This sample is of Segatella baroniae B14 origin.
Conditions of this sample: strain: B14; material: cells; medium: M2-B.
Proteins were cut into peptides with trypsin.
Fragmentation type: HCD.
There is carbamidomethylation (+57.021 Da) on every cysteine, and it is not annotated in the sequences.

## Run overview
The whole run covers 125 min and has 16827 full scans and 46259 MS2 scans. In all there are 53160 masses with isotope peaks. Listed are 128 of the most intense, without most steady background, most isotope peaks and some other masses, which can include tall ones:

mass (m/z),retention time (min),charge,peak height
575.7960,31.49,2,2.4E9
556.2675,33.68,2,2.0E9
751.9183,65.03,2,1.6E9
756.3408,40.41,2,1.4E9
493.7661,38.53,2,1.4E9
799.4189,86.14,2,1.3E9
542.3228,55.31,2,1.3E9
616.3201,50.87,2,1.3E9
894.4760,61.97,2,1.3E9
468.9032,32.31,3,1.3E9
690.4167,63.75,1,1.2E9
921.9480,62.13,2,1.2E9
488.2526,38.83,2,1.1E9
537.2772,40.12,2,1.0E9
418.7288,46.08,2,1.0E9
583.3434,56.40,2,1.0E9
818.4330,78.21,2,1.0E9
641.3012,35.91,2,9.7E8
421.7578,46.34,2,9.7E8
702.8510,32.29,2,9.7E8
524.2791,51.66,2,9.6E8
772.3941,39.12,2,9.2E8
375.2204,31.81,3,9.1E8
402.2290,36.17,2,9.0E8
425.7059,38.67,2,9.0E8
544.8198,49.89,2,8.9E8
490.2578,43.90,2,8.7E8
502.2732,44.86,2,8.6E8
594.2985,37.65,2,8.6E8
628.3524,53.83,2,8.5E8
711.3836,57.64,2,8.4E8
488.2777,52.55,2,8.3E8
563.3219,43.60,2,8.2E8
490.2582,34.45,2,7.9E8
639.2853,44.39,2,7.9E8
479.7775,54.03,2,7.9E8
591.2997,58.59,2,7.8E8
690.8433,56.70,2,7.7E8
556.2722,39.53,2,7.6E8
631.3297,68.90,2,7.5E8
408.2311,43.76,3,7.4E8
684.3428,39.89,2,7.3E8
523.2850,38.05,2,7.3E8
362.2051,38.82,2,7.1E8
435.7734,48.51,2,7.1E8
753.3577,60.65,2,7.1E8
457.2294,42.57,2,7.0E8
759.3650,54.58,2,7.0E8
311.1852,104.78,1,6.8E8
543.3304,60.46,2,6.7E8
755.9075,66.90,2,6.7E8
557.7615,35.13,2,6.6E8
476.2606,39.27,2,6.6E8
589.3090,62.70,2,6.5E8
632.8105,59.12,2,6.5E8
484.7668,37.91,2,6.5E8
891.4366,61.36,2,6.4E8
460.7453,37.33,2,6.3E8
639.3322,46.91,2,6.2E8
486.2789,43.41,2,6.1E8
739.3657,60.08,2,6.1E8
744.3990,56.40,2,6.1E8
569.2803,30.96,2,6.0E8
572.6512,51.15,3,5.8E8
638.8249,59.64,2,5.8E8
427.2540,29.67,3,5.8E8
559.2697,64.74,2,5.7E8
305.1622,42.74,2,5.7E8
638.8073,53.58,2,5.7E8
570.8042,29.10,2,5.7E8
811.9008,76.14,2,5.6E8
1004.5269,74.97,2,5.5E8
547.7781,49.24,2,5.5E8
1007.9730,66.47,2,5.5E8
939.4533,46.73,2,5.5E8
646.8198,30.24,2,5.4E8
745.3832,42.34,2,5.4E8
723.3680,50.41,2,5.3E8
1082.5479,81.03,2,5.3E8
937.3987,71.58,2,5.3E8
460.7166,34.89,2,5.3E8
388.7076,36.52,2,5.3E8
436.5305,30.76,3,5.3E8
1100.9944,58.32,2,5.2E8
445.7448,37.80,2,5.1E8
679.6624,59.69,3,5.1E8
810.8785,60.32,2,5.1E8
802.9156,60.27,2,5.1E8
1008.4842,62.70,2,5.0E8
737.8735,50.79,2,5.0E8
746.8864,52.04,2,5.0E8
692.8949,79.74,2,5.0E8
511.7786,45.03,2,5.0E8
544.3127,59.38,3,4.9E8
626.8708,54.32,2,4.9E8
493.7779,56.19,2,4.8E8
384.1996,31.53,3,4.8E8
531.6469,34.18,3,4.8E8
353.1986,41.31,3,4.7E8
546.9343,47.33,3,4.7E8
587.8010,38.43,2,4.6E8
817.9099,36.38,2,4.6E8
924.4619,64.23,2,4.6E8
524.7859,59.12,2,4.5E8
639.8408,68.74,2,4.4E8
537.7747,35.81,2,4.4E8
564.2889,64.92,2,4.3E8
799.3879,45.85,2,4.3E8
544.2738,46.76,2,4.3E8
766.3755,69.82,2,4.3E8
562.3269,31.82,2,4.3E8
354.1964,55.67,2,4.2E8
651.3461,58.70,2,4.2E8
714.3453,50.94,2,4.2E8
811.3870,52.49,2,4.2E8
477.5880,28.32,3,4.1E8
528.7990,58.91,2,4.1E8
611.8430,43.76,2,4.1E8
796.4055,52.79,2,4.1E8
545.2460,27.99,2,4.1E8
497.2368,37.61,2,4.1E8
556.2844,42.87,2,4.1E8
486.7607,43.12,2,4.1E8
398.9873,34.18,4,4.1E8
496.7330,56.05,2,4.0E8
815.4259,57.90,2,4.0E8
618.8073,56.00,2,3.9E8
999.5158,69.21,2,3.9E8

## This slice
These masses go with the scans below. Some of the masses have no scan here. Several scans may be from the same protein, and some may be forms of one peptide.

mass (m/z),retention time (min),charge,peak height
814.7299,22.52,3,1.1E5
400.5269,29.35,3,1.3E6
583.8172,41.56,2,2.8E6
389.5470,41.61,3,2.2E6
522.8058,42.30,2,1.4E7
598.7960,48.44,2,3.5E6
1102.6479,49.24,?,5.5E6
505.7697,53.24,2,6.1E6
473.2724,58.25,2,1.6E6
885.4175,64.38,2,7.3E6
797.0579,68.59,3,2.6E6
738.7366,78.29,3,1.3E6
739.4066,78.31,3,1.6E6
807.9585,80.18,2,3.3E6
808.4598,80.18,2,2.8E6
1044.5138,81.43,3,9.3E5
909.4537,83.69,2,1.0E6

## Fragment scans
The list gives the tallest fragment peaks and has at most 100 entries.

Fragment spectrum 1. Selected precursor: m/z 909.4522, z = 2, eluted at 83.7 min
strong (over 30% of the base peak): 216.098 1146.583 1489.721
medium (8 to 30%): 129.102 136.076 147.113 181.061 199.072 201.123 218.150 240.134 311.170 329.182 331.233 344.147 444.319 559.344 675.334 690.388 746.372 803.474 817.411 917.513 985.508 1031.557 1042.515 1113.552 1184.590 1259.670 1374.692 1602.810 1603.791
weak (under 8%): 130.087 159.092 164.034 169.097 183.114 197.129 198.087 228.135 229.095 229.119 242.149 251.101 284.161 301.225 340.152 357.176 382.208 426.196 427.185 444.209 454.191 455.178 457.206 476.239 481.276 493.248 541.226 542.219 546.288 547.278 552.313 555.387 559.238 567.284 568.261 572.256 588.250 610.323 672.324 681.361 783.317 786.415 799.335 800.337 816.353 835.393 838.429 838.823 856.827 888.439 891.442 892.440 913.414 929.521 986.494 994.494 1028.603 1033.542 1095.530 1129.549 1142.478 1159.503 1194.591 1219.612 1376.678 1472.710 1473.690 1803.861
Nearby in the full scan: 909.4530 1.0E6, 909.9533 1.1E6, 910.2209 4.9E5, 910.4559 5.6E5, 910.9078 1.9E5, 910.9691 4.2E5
Best match: SQIDDLDNNLMDLLAK
Confidence in the match: near certain
From: chorismate mutase (PBR_2491, D8DZD1, Segatella baroniae)
Annotated peaks: y1 at 147.113; y2 at 218.150; y3 at 331.233; y4 at 444.319; y5 at 559.344; y6 at 690.388; y7 at 803.474; y8 at 917.513; y9 at 1031.557; y10 at 1146.583; y11 at 1259.670; y12 at 1374.692; y13 at 1489.721; y14 at 1602.810; b2 at 216.098; b3 at 329.182; b4 at 444.209; b5 at 559.238; b6 at 672.324; y1-H2O at 129.102; y1-NH3 at 130.087; y2-NH3 at 201.123; y10-NH3 at 1129.549; y13-NH3 at 1472.710; b2-H2O at 198.087; b2-NH3 at 199.072; b3-H2O at 311.170; b4-H2O at 426.196; b4-NH3 at 427.185; b5-H2O at 541.226; int. NL at 228.135; int. NN at 229.095; int. ID at 229.119; int. QI at 242.149; int. IDD at 344.147; int. QID at 357.176; int. LDNN at 457.206

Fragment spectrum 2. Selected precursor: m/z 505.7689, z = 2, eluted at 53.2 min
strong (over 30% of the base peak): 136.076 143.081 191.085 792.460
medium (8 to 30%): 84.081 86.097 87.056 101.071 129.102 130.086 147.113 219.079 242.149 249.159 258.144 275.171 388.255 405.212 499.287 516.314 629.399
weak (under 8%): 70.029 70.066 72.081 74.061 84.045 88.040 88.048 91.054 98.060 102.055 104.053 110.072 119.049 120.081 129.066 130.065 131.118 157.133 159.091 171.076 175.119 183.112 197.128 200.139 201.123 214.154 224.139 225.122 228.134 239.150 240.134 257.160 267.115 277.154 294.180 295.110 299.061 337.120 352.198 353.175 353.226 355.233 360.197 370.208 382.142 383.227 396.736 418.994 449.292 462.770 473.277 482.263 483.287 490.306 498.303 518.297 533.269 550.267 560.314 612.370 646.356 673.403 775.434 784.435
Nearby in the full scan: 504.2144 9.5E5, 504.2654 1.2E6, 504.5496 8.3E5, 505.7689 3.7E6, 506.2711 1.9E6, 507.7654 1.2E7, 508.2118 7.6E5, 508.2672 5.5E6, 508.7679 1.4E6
Best match: SMYLQLQK
Confidence in the match: near certain
From: Putative cation efflux system protein CzcC (PBR_0131, D8DXU6, Segatella baroniae)
Annotated peaks: y1 at 147.113; y2 at 275.171; y3 at 388.255; y4 at 516.314; y5 at 629.399; y6 at 792.460; y6++ at 396.736; b2 at 219.079; b3 at 382.142; y1-H2O at 129.102; y1-NH3 at 130.086; y2-H2O at 257.160; y2-NH3 at 258.144; y4-H2O at 498.303; y4-NH3 at 499.287; y5-NH3 at 612.370; y6-NH3 at 775.434; a2 at 191.085; int. LQ-CO at 214.154; int. LQ at 242.149; int. YL-CO at 249.159; int. MY-CO at 267.115; int. YL at 277.154; int. MY at 295.110; int. LQL at 355.233; int. QLQ at 370.208; int. YLQ at 405.212; int. YLQL at 518.297; imm Q-NH3 at 84.045; imm K-NH3 at 84.081; imm L/I at 86.097; imm Q at 101.071; imm M at 104.053; imm Y at 136.076

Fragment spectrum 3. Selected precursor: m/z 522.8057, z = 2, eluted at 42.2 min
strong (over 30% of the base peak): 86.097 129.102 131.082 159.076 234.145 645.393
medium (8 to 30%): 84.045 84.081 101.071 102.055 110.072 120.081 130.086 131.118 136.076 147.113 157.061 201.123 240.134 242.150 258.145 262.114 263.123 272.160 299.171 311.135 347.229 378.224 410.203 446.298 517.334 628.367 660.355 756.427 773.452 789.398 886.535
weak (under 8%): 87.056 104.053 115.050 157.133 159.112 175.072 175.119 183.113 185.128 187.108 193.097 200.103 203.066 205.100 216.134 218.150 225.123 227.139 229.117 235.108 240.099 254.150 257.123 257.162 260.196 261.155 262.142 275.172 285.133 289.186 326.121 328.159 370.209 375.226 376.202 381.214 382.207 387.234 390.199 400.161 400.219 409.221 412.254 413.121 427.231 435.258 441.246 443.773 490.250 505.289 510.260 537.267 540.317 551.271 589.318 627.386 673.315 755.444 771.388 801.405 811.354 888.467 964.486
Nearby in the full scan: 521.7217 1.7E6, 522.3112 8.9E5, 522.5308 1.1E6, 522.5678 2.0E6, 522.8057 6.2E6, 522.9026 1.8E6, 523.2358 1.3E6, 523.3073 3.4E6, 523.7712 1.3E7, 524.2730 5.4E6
Best match: SALQQAVISK
Confidence in the match: near certain
From: Putative cation efflux system protein CzcC (PBR_0131, D8DXU6, Segatella baroniae)
Annotated peaks: y1 at 147.113; y2 at 234.145; y3 at 347.229; y4 at 446.298; y5 at 517.334; y6 at 645.393; y7 at 773.452; y7++ at 387.234; y8 at 886.535; y8++ at 443.773; b2 at 159.076; b3 at 272.160; b4 at 400.219; y1-H2O at 129.102; y1-NH3 at 130.086; y2-H2O at 216.134; y6-H2O at 627.386; y6-NH3 at 628.367; y7-H2O at 755.444; y7-NH3 at 756.427; y7-H2O++ at 378.224; y8-NH3++ at 435.258; b3-H2O at 254.150; b4-H2O at 382.207; a2 at 131.082; int. AL-CO at 157.133; int. IS-H2O at 183.113; int. AL at 185.128; int. QA at 200.103; int. IS at 201.123; int. LQ at 242.150; int. QQ at 257.123; int. QAV at 299.171; int. LQQ at 370.209; int. QAVI at 412.254; int. QQAV at 427.231; int. ALQQ at 441.246; imm Q-NH3 at 84.045; imm K-NH3 at 84.081; imm L/I at 86.097; imm Q at 101.071

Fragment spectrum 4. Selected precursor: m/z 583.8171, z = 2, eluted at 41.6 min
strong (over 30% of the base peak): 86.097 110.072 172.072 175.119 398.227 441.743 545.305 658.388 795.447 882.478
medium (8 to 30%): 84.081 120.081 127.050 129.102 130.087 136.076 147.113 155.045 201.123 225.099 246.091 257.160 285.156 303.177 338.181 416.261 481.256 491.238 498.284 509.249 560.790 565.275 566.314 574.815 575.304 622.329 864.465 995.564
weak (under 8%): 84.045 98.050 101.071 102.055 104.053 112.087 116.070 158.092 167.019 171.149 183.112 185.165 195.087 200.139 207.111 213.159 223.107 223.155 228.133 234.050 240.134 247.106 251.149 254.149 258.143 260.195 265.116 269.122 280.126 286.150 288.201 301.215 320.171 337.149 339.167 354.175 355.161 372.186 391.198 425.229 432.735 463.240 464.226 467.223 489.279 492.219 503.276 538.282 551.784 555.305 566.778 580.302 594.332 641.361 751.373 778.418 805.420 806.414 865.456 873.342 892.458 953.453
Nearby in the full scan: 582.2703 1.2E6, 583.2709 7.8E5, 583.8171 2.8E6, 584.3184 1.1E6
Best match: GNISHLELQR
Confidence in the match: near certain
From: Putative cation efflux system protein CzcC (PBR_0131, D8DXU6, Segatella baroniae)
Annotated peaks: y1 at 175.119; y2 at 303.177; y3 at 416.261; y4 at 545.305; y5 at 658.388; y6 at 795.447; y6++ at 398.227; y7 at 882.478; y7++ at 441.743; y8 at 995.564; y8++ at 498.284; y9++ at 555.305; b2 at 172.072; b3 at 285.156; b4 at 372.186; b5 at 509.249; b6 at 622.329; b7 at 751.373; b8 at 864.465; b8++ at 432.735; y1-NH3 at 158.092; y2-NH3 at 286.150; y5-NH3 at 641.361; y6-NH3 at 778.418; y7-NH3 at 865.456; y8-H2O++ at 489.279; b2-NH3 at 155.045; b4-H2O at 354.175; b4-NH3 at 355.161; b5-H2O at 491.238; b5-NH3 at 492.219; a3 at 257.160; a6 at 594.332; precursor-H2O++ at 574.815; precursor-NH3++ at 575.304; int. IS-H2O at 183.112; int. NI-CO at 200.139; int. IS at 201.123; int. HL-CO at 223.155; int. SH at 225.099; int. NI at 228.133; int. HL at 251.149; int. ISH-H2O at 320.171; int. ISH at 338.181; int. SHLE at 467.223; imm E-H2O at 84.045; imm L/I at 86.097; imm Q at 101.071; imm E at 102.055; imm H at 110.072; imm R-NH3 at 112.087

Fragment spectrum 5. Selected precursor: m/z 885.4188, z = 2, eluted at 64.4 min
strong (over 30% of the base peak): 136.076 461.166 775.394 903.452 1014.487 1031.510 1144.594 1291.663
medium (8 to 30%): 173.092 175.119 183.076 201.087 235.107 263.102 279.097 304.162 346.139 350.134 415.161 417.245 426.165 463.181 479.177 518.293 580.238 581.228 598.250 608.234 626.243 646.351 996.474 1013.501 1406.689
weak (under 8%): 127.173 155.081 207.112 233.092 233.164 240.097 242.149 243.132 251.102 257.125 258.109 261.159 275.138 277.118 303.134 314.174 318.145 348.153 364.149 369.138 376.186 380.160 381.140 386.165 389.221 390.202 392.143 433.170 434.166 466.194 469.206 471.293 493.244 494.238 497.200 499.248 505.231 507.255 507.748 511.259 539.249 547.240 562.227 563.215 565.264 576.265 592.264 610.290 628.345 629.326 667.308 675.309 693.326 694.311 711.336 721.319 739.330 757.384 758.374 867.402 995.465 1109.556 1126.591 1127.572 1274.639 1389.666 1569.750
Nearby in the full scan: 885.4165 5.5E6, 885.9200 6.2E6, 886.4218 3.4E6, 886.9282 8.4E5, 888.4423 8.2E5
Best match: EAYDFLQQEQTLER
Confidence in the match: near certain
From: Putative cation efflux system protein CzcC (PBR_0131, D8DXU6, Segatella baroniae)
Annotated peaks: y1 at 175.119; y2 at 304.162; y3 at 417.245; y4 at 518.293; y5 at 646.351; y6 at 775.394; y7 at 903.452; y8 at 1031.510; y9 at 1144.594; y10 at 1291.663; y11 at 1406.689; y12 at 1569.750; b2 at 201.087; b3 at 364.149; b4 at 479.177; b5 at 626.243; b6 at 739.330; y5-H2O at 628.345; y5-NH3 at 629.326; y6-H2O at 757.384; y6-NH3 at 758.374; y8-H2O at 1013.501; y8-NH3 at 1014.487; y8-H2O++ at 507.255; y8-NH3++ at 507.748; y9-H2O at 1126.591; y9-NH3 at 1127.572; y10-NH3 at 1274.639; y11-NH3 at 1389.666; b2-H2O at 183.076; b3-H2O at 346.139; b4-H2O at 461.166; b5-H2O at 608.234; b6-H2O at 721.319; a2 at 173.092; a5 at 598.250; a6 at 711.336; int. AY-CO at 207.112; int. FL-CO at 233.164; int. AY at 235.107; int. QE-H2O at 240.097; int. LQ at 242.149; int. LE at 243.132; int. YD-CO at 251.102; int. QQ at 257.125; int. QE at 258.109; int. FL at 261.159; int. DF at 263.102; int. YD at 279.097; int. AYD at 350.134; int. DFL at 376.186; int. QQE at 386.165; int. FLQ at 389.221; int. YDF at 426.165; int. AYDF at 497.200; int. LQQE at 499.248; int. YDFL at 539.249; imm Y at 136.076

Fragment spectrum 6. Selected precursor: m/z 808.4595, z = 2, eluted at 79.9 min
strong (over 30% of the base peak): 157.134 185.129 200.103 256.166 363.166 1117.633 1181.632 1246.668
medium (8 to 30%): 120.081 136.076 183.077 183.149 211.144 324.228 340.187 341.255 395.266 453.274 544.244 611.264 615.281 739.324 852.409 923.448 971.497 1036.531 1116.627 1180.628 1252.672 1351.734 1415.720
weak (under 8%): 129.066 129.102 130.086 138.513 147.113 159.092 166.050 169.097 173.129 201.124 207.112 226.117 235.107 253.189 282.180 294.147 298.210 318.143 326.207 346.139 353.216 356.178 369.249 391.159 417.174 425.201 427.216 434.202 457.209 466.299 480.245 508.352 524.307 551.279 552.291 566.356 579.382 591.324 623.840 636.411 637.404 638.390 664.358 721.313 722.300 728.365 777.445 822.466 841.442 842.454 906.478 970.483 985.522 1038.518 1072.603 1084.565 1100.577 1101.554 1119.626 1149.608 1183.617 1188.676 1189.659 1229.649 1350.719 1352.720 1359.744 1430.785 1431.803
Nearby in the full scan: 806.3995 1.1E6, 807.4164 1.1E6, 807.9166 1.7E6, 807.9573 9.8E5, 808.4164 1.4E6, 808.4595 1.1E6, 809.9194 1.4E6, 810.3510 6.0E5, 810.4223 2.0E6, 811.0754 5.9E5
Best match: AIALPIIALQGEYDK as its M+1 isotope
Confidence in the match: near certain
From: Putative cation efflux system protein CzcC (PBR_0131, D8DXU6, Segatella baroniae)
Annotated peaks: y1 at 147.113; y3 at 425.201; y5 at 611.264; y6 at 739.324; y7 at 852.409; y8 at 923.448; y9 at 1036.531; y10 at 1149.608; y11 at 1246.668; y11++ at 623.840; y12 at 1359.744; y13 at 1430.785; b2 at 185.129; b3 at 256.166; b4 at 369.249; b5 at 466.299; b6 at 579.382; y1-H2O at 129.102; y1-NH3 at 130.086; y6-H2O at 721.313; y6-NH3 at 722.300; y11-NH3 at 1229.649; a2 at 157.134; a4 at 341.255; int. LP-CO at 183.149; int. LP at 211.144; int. ALP at 282.180; int. IAL at 298.210; int. LPI at 324.228; int. IALP at 395.266; int. PIIAL at 508.352; int. PIIALQ at 636.411; imm Y at 136.076

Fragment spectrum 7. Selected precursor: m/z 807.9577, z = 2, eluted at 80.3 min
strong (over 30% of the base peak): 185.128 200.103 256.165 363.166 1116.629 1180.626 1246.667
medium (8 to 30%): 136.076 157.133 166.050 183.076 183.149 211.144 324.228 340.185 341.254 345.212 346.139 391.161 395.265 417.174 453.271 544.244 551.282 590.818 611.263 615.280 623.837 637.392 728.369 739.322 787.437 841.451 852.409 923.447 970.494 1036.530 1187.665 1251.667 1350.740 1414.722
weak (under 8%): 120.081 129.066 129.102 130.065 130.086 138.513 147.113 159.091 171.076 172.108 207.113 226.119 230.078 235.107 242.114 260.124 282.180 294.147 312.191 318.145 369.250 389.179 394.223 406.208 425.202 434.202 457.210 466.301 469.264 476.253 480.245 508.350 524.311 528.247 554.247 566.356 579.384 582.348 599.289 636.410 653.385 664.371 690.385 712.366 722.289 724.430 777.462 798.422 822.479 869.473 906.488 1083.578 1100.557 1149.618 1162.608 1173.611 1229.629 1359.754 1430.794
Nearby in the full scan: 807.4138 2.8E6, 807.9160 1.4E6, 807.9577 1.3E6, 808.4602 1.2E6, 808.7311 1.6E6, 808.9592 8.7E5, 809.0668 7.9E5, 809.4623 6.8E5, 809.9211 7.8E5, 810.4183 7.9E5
Best match: AIALPIIALQGEYDK
Confidence in the match: near certain
From: Putative cation efflux system protein CzcC (PBR_0131, D8DXU6, Segatella baroniae)
Annotated peaks: y1 at 147.113; y3 at 425.202; y4 at 554.247; y5 at 611.263; y6 at 739.322; y7 at 852.409; y8 at 923.447; y9 at 1036.530; y10 at 1149.618; y11 at 1246.667; y11++ at 623.837; y12 at 1359.754; y13 at 1430.794; b2 at 185.128; b3 at 256.165; b4 at 369.250; b5 at 466.301; b6 at 579.384; y1-H2O at 129.102; y1-NH3 at 130.086; y11-NH3 at 1229.629; a2 at 157.133; a4 at 341.254; int. ALP at 282.180; int. LPI at 324.228; int. IALP at 395.265; int. PIIAL at 508.350; int. PIIALQ at 636.410; imm Y at 136.076
Likely interfering peptide: AQYAPIELIASYM(+15.99)K (2+), giving b2 at 200.103; y2 at 294.147; b3 at 363.166; b4 at 434.202; y3 at 457.210; y4 at 544.244; y5 at 615.280; y6 at 728.369; y7 at 841.451; y8 at 970.494; y9 at 1083.578; y10 at 1180.626; y11 at 1251.667; y12 at 1414.722

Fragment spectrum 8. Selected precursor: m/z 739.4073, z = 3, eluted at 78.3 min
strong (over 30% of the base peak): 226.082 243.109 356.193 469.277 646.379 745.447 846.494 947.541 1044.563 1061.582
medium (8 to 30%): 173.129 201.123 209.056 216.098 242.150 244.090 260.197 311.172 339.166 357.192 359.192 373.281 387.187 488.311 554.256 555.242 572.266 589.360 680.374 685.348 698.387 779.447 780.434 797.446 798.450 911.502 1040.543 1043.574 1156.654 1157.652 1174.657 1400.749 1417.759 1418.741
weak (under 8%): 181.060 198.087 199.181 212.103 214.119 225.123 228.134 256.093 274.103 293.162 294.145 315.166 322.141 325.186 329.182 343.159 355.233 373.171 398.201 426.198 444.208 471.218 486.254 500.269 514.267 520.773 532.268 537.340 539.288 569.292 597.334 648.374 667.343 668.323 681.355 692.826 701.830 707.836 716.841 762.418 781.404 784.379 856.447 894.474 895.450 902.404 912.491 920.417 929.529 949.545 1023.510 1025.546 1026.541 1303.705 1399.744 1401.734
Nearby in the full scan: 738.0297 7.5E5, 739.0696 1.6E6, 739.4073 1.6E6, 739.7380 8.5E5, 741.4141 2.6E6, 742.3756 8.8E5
Best match: NQLIQTVNELNTTVGTDIIK as its M+2 isotope
Confidence in the match: near certain
From: Putative cation efflux system protein CzcC (PBR_0131, D8DXU6, Segatella baroniae)
Annotated peaks: y2 at 260.197; y3 at 373.281; y4 at 488.311; y5 at 589.360; y6 at 646.379; y7 at 745.447; y8 at 846.494; y9 at 947.541; y10 at 1061.582; y11 at 1174.657; y12 at 1303.705; y13 at 1417.759; b2 at 243.109; b3 at 356.193; b4 at 469.277; b5 at 597.334; b6 at 698.387; b7 at 797.446; b8 at 911.502; b9 at 1040.543; y9-H2O at 929.529; y10-H2O at 1043.574; y10-NH3 at 1044.563; y11-H2O at 1156.654; y11-NH3 at 1157.652; y13-H2O at 1399.744; y13-NH3 at 1400.749; b2-NH3 at 226.082; b3-NH3 at 339.166; b6-H2O at 680.374; b6-NH3 at 681.355; b7-H2O at 779.447; b7-NH3 at 780.434; b8-NH3 at 894.474; b9-NH3 at 1023.510; int. TV-CO at 173.129; int. NT-H2O at 198.087; int. TV at 201.123; int. VN at 214.119; int. NT at 216.098; int. LN at 228.134; int. QL at 242.150; int. GTD-H2O at 256.093; int. GTD at 274.103; int. QTV-H2O at 311.172; int. TVN at 315.166; int. QTV at 329.182; int. VNE at 343.159; int. QLI at 355.233; int. TTVG at 359.192; int. VGTD at 373.171; int. GTDI at 387.187; int. TVNE at 444.208; int. NELN at 471.218; b7 M+1 at 798.450

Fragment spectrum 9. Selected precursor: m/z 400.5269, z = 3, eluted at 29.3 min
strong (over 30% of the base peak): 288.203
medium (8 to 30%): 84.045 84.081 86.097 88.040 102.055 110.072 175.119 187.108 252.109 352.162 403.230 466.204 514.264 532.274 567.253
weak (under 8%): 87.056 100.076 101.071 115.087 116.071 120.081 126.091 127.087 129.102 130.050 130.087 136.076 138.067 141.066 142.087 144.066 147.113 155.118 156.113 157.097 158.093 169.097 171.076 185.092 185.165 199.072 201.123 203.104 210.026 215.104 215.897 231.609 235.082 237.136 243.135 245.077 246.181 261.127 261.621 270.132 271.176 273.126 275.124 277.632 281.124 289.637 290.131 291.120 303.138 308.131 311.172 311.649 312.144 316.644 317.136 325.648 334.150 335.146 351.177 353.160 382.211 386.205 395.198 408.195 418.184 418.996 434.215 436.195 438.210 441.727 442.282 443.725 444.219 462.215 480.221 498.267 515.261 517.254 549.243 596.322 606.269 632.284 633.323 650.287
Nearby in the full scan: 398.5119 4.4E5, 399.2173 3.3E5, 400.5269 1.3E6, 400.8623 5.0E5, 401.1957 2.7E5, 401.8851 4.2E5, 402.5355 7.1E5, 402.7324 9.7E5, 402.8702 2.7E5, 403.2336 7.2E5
Best match: DVHNTTEDIR
Confidence in the match: near certain
From: chorismate mutase (PBR_2491, D8DZD1, Segatella baroniae)
Annotated peaks: y1 at 175.119; y2 at 288.203; y3 at 403.230; y4 at 532.274; y5 at 633.323; b2 at 215.104; b3 at 352.162; b4 at 466.204; b5 at 567.253; y1-NH3 at 158.093; y2-NH3 at 271.176; y3-NH3 at 386.205; y4-H2O at 514.264; b3-H2O at 334.150; b5-H2O at 549.243; b5-H2O++ at 275.124; b6-H2O at 650.287; b6-H2O++ at 325.648; a1 at 88.040; a2 at 187.108; a4 at 438.210; int. TT-H2O at 185.092; int. TT at 203.104; int. VH at 237.136; int. ED at 245.077; int. HN at 252.109; int. HNT-H2O at 335.146; int. VHN at 351.177; int. HNT at 353.160; imm E-H2O at 84.045; imm L/I at 86.097; imm N at 87.056; imm E at 102.055; imm H at 110.072

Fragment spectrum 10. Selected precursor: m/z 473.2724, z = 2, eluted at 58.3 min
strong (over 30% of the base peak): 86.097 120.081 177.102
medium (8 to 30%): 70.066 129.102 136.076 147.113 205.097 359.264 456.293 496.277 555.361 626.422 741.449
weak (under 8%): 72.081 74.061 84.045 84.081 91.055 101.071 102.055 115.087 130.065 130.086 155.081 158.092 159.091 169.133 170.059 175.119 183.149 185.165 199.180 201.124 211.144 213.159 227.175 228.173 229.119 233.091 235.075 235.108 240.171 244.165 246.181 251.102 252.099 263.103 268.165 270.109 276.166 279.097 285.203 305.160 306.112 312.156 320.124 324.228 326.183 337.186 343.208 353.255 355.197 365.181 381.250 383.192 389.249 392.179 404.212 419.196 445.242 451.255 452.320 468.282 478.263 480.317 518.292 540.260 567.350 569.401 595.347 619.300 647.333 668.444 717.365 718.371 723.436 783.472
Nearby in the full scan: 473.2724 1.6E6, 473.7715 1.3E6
Best match: GFDGPILVK
Confidence in the match: near certain
From: chorismate mutase (PBR_2491, D8DZD1, Segatella baroniae)
Annotated peaks: y1 at 147.113; y2 at 246.181; y3 at 359.264; y5 at 569.401; y5++ at 285.203; y6 at 626.422; y7 at 741.449; b2 at 205.097; b3 at 320.124; y1-H2O at 129.102; y1-NH3 at 130.086; y7-H2O at 723.436; a2 at 177.102; int. GP at 155.081; int. PI-CO at 183.149; int. LV-CO at 185.165; int. IL-CO at 199.180; int. PI at 211.144; int. LV at 213.159; int. IL at 227.175; int. FD-CO at 235.108; int. FD at 263.103; int. GPI at 268.165; int. DGP at 270.109; int. PIL at 324.228; int. GPIL at 381.250; int. DGPI at 383.192; imm P at 70.066; imm V at 72.081; imm K-NH3 at 84.081; imm L/I at 86.097; imm F at 120.081

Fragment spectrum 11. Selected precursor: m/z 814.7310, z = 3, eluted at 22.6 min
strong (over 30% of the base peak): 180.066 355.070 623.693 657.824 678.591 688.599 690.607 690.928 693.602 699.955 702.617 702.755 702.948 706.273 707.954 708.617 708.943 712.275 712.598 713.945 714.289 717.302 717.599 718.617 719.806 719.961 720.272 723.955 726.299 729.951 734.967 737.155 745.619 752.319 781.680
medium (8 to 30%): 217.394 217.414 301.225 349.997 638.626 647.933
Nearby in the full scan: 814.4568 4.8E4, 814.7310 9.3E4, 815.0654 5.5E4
Best match: no confident match

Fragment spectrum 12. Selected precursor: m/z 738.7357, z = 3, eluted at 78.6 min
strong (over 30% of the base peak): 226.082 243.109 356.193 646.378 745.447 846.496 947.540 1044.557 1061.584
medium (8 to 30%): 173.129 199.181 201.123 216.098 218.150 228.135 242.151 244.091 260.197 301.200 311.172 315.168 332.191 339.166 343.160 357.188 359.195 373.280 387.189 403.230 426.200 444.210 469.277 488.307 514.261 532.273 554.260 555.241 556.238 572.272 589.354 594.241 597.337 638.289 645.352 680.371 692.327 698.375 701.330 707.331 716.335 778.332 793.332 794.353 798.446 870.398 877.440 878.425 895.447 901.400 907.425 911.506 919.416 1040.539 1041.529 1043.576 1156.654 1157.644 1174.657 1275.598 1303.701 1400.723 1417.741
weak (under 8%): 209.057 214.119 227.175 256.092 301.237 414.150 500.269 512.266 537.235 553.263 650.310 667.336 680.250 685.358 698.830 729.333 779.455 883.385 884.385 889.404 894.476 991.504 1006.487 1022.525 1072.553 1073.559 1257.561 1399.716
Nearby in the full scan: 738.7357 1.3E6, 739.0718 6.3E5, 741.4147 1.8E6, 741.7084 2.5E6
Best match: NQLIQTVNELNTTVGTDIIK
Confidence in the match: near certain
From: Putative cation efflux system protein CzcC (PBR_0131, D8DXU6, Segatella baroniae)
Annotated peaks: y2 at 260.197; y3 at 373.280; y4 at 488.307; y5 at 589.354; y6 at 646.378; y7 at 745.447; y8 at 846.496; y9 at 947.540; y10 at 1061.584; y11 at 1174.657; y12 at 1303.701; y13 at 1417.741; b2 at 243.109; b3 at 356.193; b4 at 469.277; b5 at 597.337; b6 at 698.375; b8 at 911.506; b9 at 1040.539; y10-H2O at 1043.576; y10-NH3 at 1044.557; y11-H2O at 1156.654; y11-NH3 at 1157.644; y13-NH3 at 1400.723; b2-NH3 at 226.082; b3-NH3 at 339.166; b6-H2O at 680.371; b8-NH3 at 894.476; b9-H2O at 1022.525; int. TV-CO at 173.129; int. LI-CO at 199.181; int. TV at 201.123; int. VN at 214.119; int. NT at 216.098; int. LI at 227.175; int. LN at 228.135; int. QL at 242.151; int. NE at 244.091; int. TVN at 315.168; int. VNE at 343.160; int. TTVG at 359.195; int. GTDI at 387.189; int. TVNE at 444.210

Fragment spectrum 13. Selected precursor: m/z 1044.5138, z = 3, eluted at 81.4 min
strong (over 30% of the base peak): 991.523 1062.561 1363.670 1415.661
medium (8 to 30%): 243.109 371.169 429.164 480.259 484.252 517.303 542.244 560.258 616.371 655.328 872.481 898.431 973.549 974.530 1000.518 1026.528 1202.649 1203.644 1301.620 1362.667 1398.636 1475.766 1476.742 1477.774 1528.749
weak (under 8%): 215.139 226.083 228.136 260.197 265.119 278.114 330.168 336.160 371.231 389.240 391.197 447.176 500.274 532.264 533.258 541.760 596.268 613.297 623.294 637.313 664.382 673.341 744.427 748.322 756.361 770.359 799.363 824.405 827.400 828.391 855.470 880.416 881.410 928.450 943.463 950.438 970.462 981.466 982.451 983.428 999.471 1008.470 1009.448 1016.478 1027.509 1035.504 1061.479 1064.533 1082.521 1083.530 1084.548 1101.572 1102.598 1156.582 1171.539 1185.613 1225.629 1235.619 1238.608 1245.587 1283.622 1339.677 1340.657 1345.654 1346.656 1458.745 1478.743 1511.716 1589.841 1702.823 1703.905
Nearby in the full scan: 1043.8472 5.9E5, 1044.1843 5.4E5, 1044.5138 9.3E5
Best match: NQQIEADVTTYYNLLCTQTQQVQELK as its M+3 isotope
Confidence in the match: very likely
From: Putative cation efflux system protein CzcC (PBR_0131, D8DXU6, Segatella baroniae)
Annotated peaks: y2 at 260.197; y3 at 389.240; y4 at 517.303; y5 at 616.371; y6 at 744.427; y7 at 872.481; y8 at 973.549; y9 at 1101.572; y10 at 1202.649; y11 at 1362.667; y12 at 1475.766; b2 at 243.109; b3 at 371.169; b4 at 484.252; b5 at 613.297; b7 at 799.363; b8 at 898.431; b9 at 999.471; y3-H2O at 371.231; y4-NH3 at 500.274; y7-NH3 at 855.470; y9-NH3 at 1084.548; y10-NH3 at 1185.613; y11-NH3 at 1345.654; y12-NH3 at 1458.745; y19-H2O++ at 1156.582; b2-NH3 at 226.083; b5-NH3 at 596.268; b8-H2O at 880.416; b8-NH3 at 881.410; b9-H2O at 981.466; b9-NH3 at 982.451; b10-H2O at 1082.521; b11-H2O at 1245.587; int. YNL at 391.197; b10-H2O M+1 at 1083.530; y10 M+1 at 1203.644; y11-NH3 M+1 at 1346.656; y11 M+1 at 1363.670

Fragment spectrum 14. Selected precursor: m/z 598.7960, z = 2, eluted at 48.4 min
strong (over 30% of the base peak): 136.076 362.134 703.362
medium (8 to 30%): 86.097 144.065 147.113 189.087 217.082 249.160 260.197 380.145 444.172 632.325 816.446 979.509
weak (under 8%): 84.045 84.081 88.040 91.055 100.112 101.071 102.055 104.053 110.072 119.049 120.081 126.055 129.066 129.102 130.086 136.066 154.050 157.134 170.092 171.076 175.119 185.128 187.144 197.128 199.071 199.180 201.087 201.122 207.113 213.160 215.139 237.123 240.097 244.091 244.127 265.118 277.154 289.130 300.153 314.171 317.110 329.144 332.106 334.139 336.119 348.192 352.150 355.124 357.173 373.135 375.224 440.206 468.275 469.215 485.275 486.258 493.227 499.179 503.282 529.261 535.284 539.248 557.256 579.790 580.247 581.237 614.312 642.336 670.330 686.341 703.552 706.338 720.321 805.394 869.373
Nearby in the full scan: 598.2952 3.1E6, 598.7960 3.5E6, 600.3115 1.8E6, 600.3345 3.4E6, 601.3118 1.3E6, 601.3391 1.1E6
Best match: DTYLAEQDIK as its M+1 isotope
Confidence in the match: near certain
From: Putative cation efflux system protein CzcC (PBR_0131, D8DXU6, Segatella baroniae)
Annotated peaks: y1 at 147.113; y2 at 260.197; y3 at 375.224; y4 at 503.282; y5 at 632.325; y6 at 703.362; y7 at 816.446; y8 at 979.509; b2 at 217.082; b3 at 380.145; b4 at 493.227; y1-H2O at 129.102; y1-NH3 at 130.086; y4-H2O at 485.275; y4-NH3 at 486.258; y5-H2O at 614.312; y6-NH3 at 686.341; b2-H2O at 199.071; b3-H2O at 362.134; a1 at 88.040; a2 at 189.087; a3 at 352.150; int. LA-CO at 157.134; int. LA at 185.128; int. AE at 201.087; int. TY-CO at 237.123; int. QD at 244.091; int. YL-CO at 249.160; int. TY at 265.118; int. YL at 277.154; int. LAE at 314.171; int. AEQ at 329.144; int. YLA at 348.192; int. EQD-H2O at 355.124; int. EQD at 373.135; int. AEQD at 444.172; imm E-H2O at 84.045; imm K-NH3 at 84.081; imm L/I at 86.097; imm Q at 101.071; imm E at 102.055; imm Y at 136.076

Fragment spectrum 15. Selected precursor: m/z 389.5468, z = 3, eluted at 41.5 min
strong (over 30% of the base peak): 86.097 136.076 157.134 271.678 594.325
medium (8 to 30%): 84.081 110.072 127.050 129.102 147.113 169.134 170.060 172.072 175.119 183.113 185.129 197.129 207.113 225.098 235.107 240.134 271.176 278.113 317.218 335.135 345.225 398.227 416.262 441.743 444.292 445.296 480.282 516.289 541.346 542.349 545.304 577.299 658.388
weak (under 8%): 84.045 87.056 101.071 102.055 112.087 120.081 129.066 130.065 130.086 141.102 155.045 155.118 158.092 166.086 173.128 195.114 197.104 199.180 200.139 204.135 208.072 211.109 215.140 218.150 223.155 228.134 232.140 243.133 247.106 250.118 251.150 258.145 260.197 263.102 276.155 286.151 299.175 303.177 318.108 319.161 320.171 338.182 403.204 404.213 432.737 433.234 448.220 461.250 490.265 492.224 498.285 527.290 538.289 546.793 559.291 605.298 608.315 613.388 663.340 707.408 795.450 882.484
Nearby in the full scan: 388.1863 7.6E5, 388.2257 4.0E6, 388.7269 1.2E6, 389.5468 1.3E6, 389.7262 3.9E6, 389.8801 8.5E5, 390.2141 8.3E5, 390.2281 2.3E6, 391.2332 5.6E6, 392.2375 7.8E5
The same neutral mass as scan 4, at another charge and at about the same time. Recurring here: that scan's y3, y4, y5, y6, y6++, y7, y7++ and y8++.
Best match: GNISHLELQR
Confidence in the match: near certain
From: Putative cation efflux system protein CzcC (PBR_0131, D8DXU6, Segatella baroniae)
Annotated peaks: y1 at 175.119; y2 at 303.177; y3 at 416.262; y4 at 545.304; y5 at 658.388; y6 at 795.450; y6++ at 398.227; y7 at 882.484; y7++ at 441.743; y8++ at 498.285; b2 at 172.072; y1-NH3 at 158.092; y2-NH3 at 286.151; y4-H2O at 527.290; y7-NH3++ at 433.234; y9-NH3++ at 546.793; b2-NH3 at 155.045; b5-NH3 at 492.224; int. ISH-H2O at 320.171; int. ISH at 338.182; imm E-H2O at 84.045; imm L/I at 86.097; imm N at 87.056; imm Q at 101.071; imm E at 102.055; imm H at 110.072; imm R-NH3 at 112.087
Likely interfering peptide: AINYGLK (2+), giving y1 at 147.113; b2 at 185.129; y2 at 260.197; y3 at 317.218; y4 at 480.282; y5 at 594.325; y6 at 707.408

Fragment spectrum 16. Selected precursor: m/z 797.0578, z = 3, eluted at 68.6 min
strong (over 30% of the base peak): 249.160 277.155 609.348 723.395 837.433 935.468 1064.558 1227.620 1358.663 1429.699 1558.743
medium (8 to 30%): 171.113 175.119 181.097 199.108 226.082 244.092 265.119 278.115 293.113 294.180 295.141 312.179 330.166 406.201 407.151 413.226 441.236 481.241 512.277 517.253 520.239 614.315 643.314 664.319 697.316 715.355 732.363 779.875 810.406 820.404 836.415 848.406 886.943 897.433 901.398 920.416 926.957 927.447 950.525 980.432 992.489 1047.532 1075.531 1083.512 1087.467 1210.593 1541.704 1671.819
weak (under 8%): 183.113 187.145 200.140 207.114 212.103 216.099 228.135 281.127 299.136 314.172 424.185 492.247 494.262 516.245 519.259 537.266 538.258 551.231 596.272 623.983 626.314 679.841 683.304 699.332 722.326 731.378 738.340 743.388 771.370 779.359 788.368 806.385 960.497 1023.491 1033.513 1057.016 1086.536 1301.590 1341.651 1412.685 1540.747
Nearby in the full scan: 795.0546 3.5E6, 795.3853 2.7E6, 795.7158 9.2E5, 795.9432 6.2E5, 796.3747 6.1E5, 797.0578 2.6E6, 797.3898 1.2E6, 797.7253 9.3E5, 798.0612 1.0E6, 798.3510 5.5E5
Best match: LYENPTIEAMYNINNPVTHR
Confidence in the match: near certain
From: Putative cation efflux system protein CzcC (PBR_0131, D8DXU6, Segatella baroniae)
Annotated peaks: y1 at 175.119; y2 at 312.179; y3 at 413.226; y3++ at 207.114; y5 at 609.348; y6 at 723.395; y7 at 837.433; y8 at 950.525; y9 at 1064.558; y10 at 1227.620; y10++ at 614.315; y11 at 1358.663; y11++ at 679.841; y12 at 1429.699; y12++ at 715.355; y13 at 1558.743; y13++ at 779.875; y14 at 1671.819; y14++ at 836.415; y15++ at 886.943; y16++ at 935.468; y17++ at 992.489; y18++ at 1057.016; b2 at 277.155; b3 at 406.201; b4 at 520.239; y7-NH3 at 820.404; y9-NH3 at 1047.532; y10-NH3 at 1210.593; y11-NH3 at 1341.651; y12-NH3 at 1412.685; y13-H2O at 1540.747; y13-NH3 at 1541.704; y13-NH3++ at 771.370; y16-NH3++ at 926.957; a2 at 249.160; a4 at 492.247; int. PT-CO at 171.113; int. PT-H2O at 181.097; int. PT at 199.108; int. NI-CO at 200.140; int. NP at 212.103; int. EN-CO at 216.099; int. EN-H2O at 226.082; int. NI at 228.135; int. EN at 244.092; int. YE-CO at 265.119; int. YN at 278.115; int. YE at 293.113; int. IEA at 314.172; int. PTIE at 441.236; int. PTIEAM at 643.314

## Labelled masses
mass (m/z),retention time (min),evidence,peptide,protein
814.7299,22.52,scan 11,not assigned,-
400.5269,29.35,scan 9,DVHNTTEDIR,chorismate mutase (D8DZD1)
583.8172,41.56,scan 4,GNISHLELQR,Putative cation efflux system protein CzcC (D8DXU6)
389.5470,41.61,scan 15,GNISHLELQR,Putative cation efflux system protein CzcC (D8DXU6)
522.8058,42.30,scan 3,SALQQAVISK,Putative cation efflux system protein CzcC (D8DXU6)
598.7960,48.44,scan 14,DTYLAEQDIK as its M+1 isotope,Putative cation efflux system protein CzcC (D8DXU6)
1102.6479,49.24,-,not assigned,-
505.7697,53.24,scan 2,SMYLQLQK,Putative cation efflux system protein CzcC (D8DXU6)
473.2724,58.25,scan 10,GFDGPILVK,chorismate mutase (D8DZD1)
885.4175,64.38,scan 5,EAYDFLQQEQTLER,Putative cation efflux system protein CzcC (D8DXU6)
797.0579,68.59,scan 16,LYENPTIEAMYNINNPVTHR,Putative cation efflux system protein CzcC (D8DXU6)
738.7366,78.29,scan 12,NQLIQTVNELNTTVGTDIIK,Putative cation efflux system protein CzcC (D8DXU6)
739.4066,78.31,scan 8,NQLIQTVNELNTTVGTDIIK as its M+2 isotope,Putative cation efflux system protein CzcC (D8DXU6)
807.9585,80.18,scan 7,AIALPIIALQGEYDK,Putative cation efflux system protein CzcC (D8DXU6)
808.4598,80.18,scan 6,AIALPIIALQGEYDK as its M+1 isotope,Putative cation efflux system protein CzcC (D8DXU6)
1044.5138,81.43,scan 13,NQQIEADVTTYYNLLCTQTQQVQELK as its M+3 isotope,Putative cation efflux system protein CzcC (D8DXU6)
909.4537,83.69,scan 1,SQIDDLDNNLMDLLAK,chorismate mutase (D8DZD1)

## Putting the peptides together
- Scans 1, 9 and 10: 3 peptides of chorismate mutase (PBR_2491, D8DZD1, Segatella baroniae). These scans cover residues 127-135, 260-269 and 273-288 of its 355 residues.
- Scans 2, 3, 4, 5, 6, 7, 8, 12, 13, 14, 15 and 16: 9 peptides of Putative cation efflux system protein CzcC (PBR_0131, D8DXU6, Segatella baroniae). These scans cover residues 38-57, 148-157, 160-181, 247-261, 293-302, 306-331 and 368-397 of its 399 residues.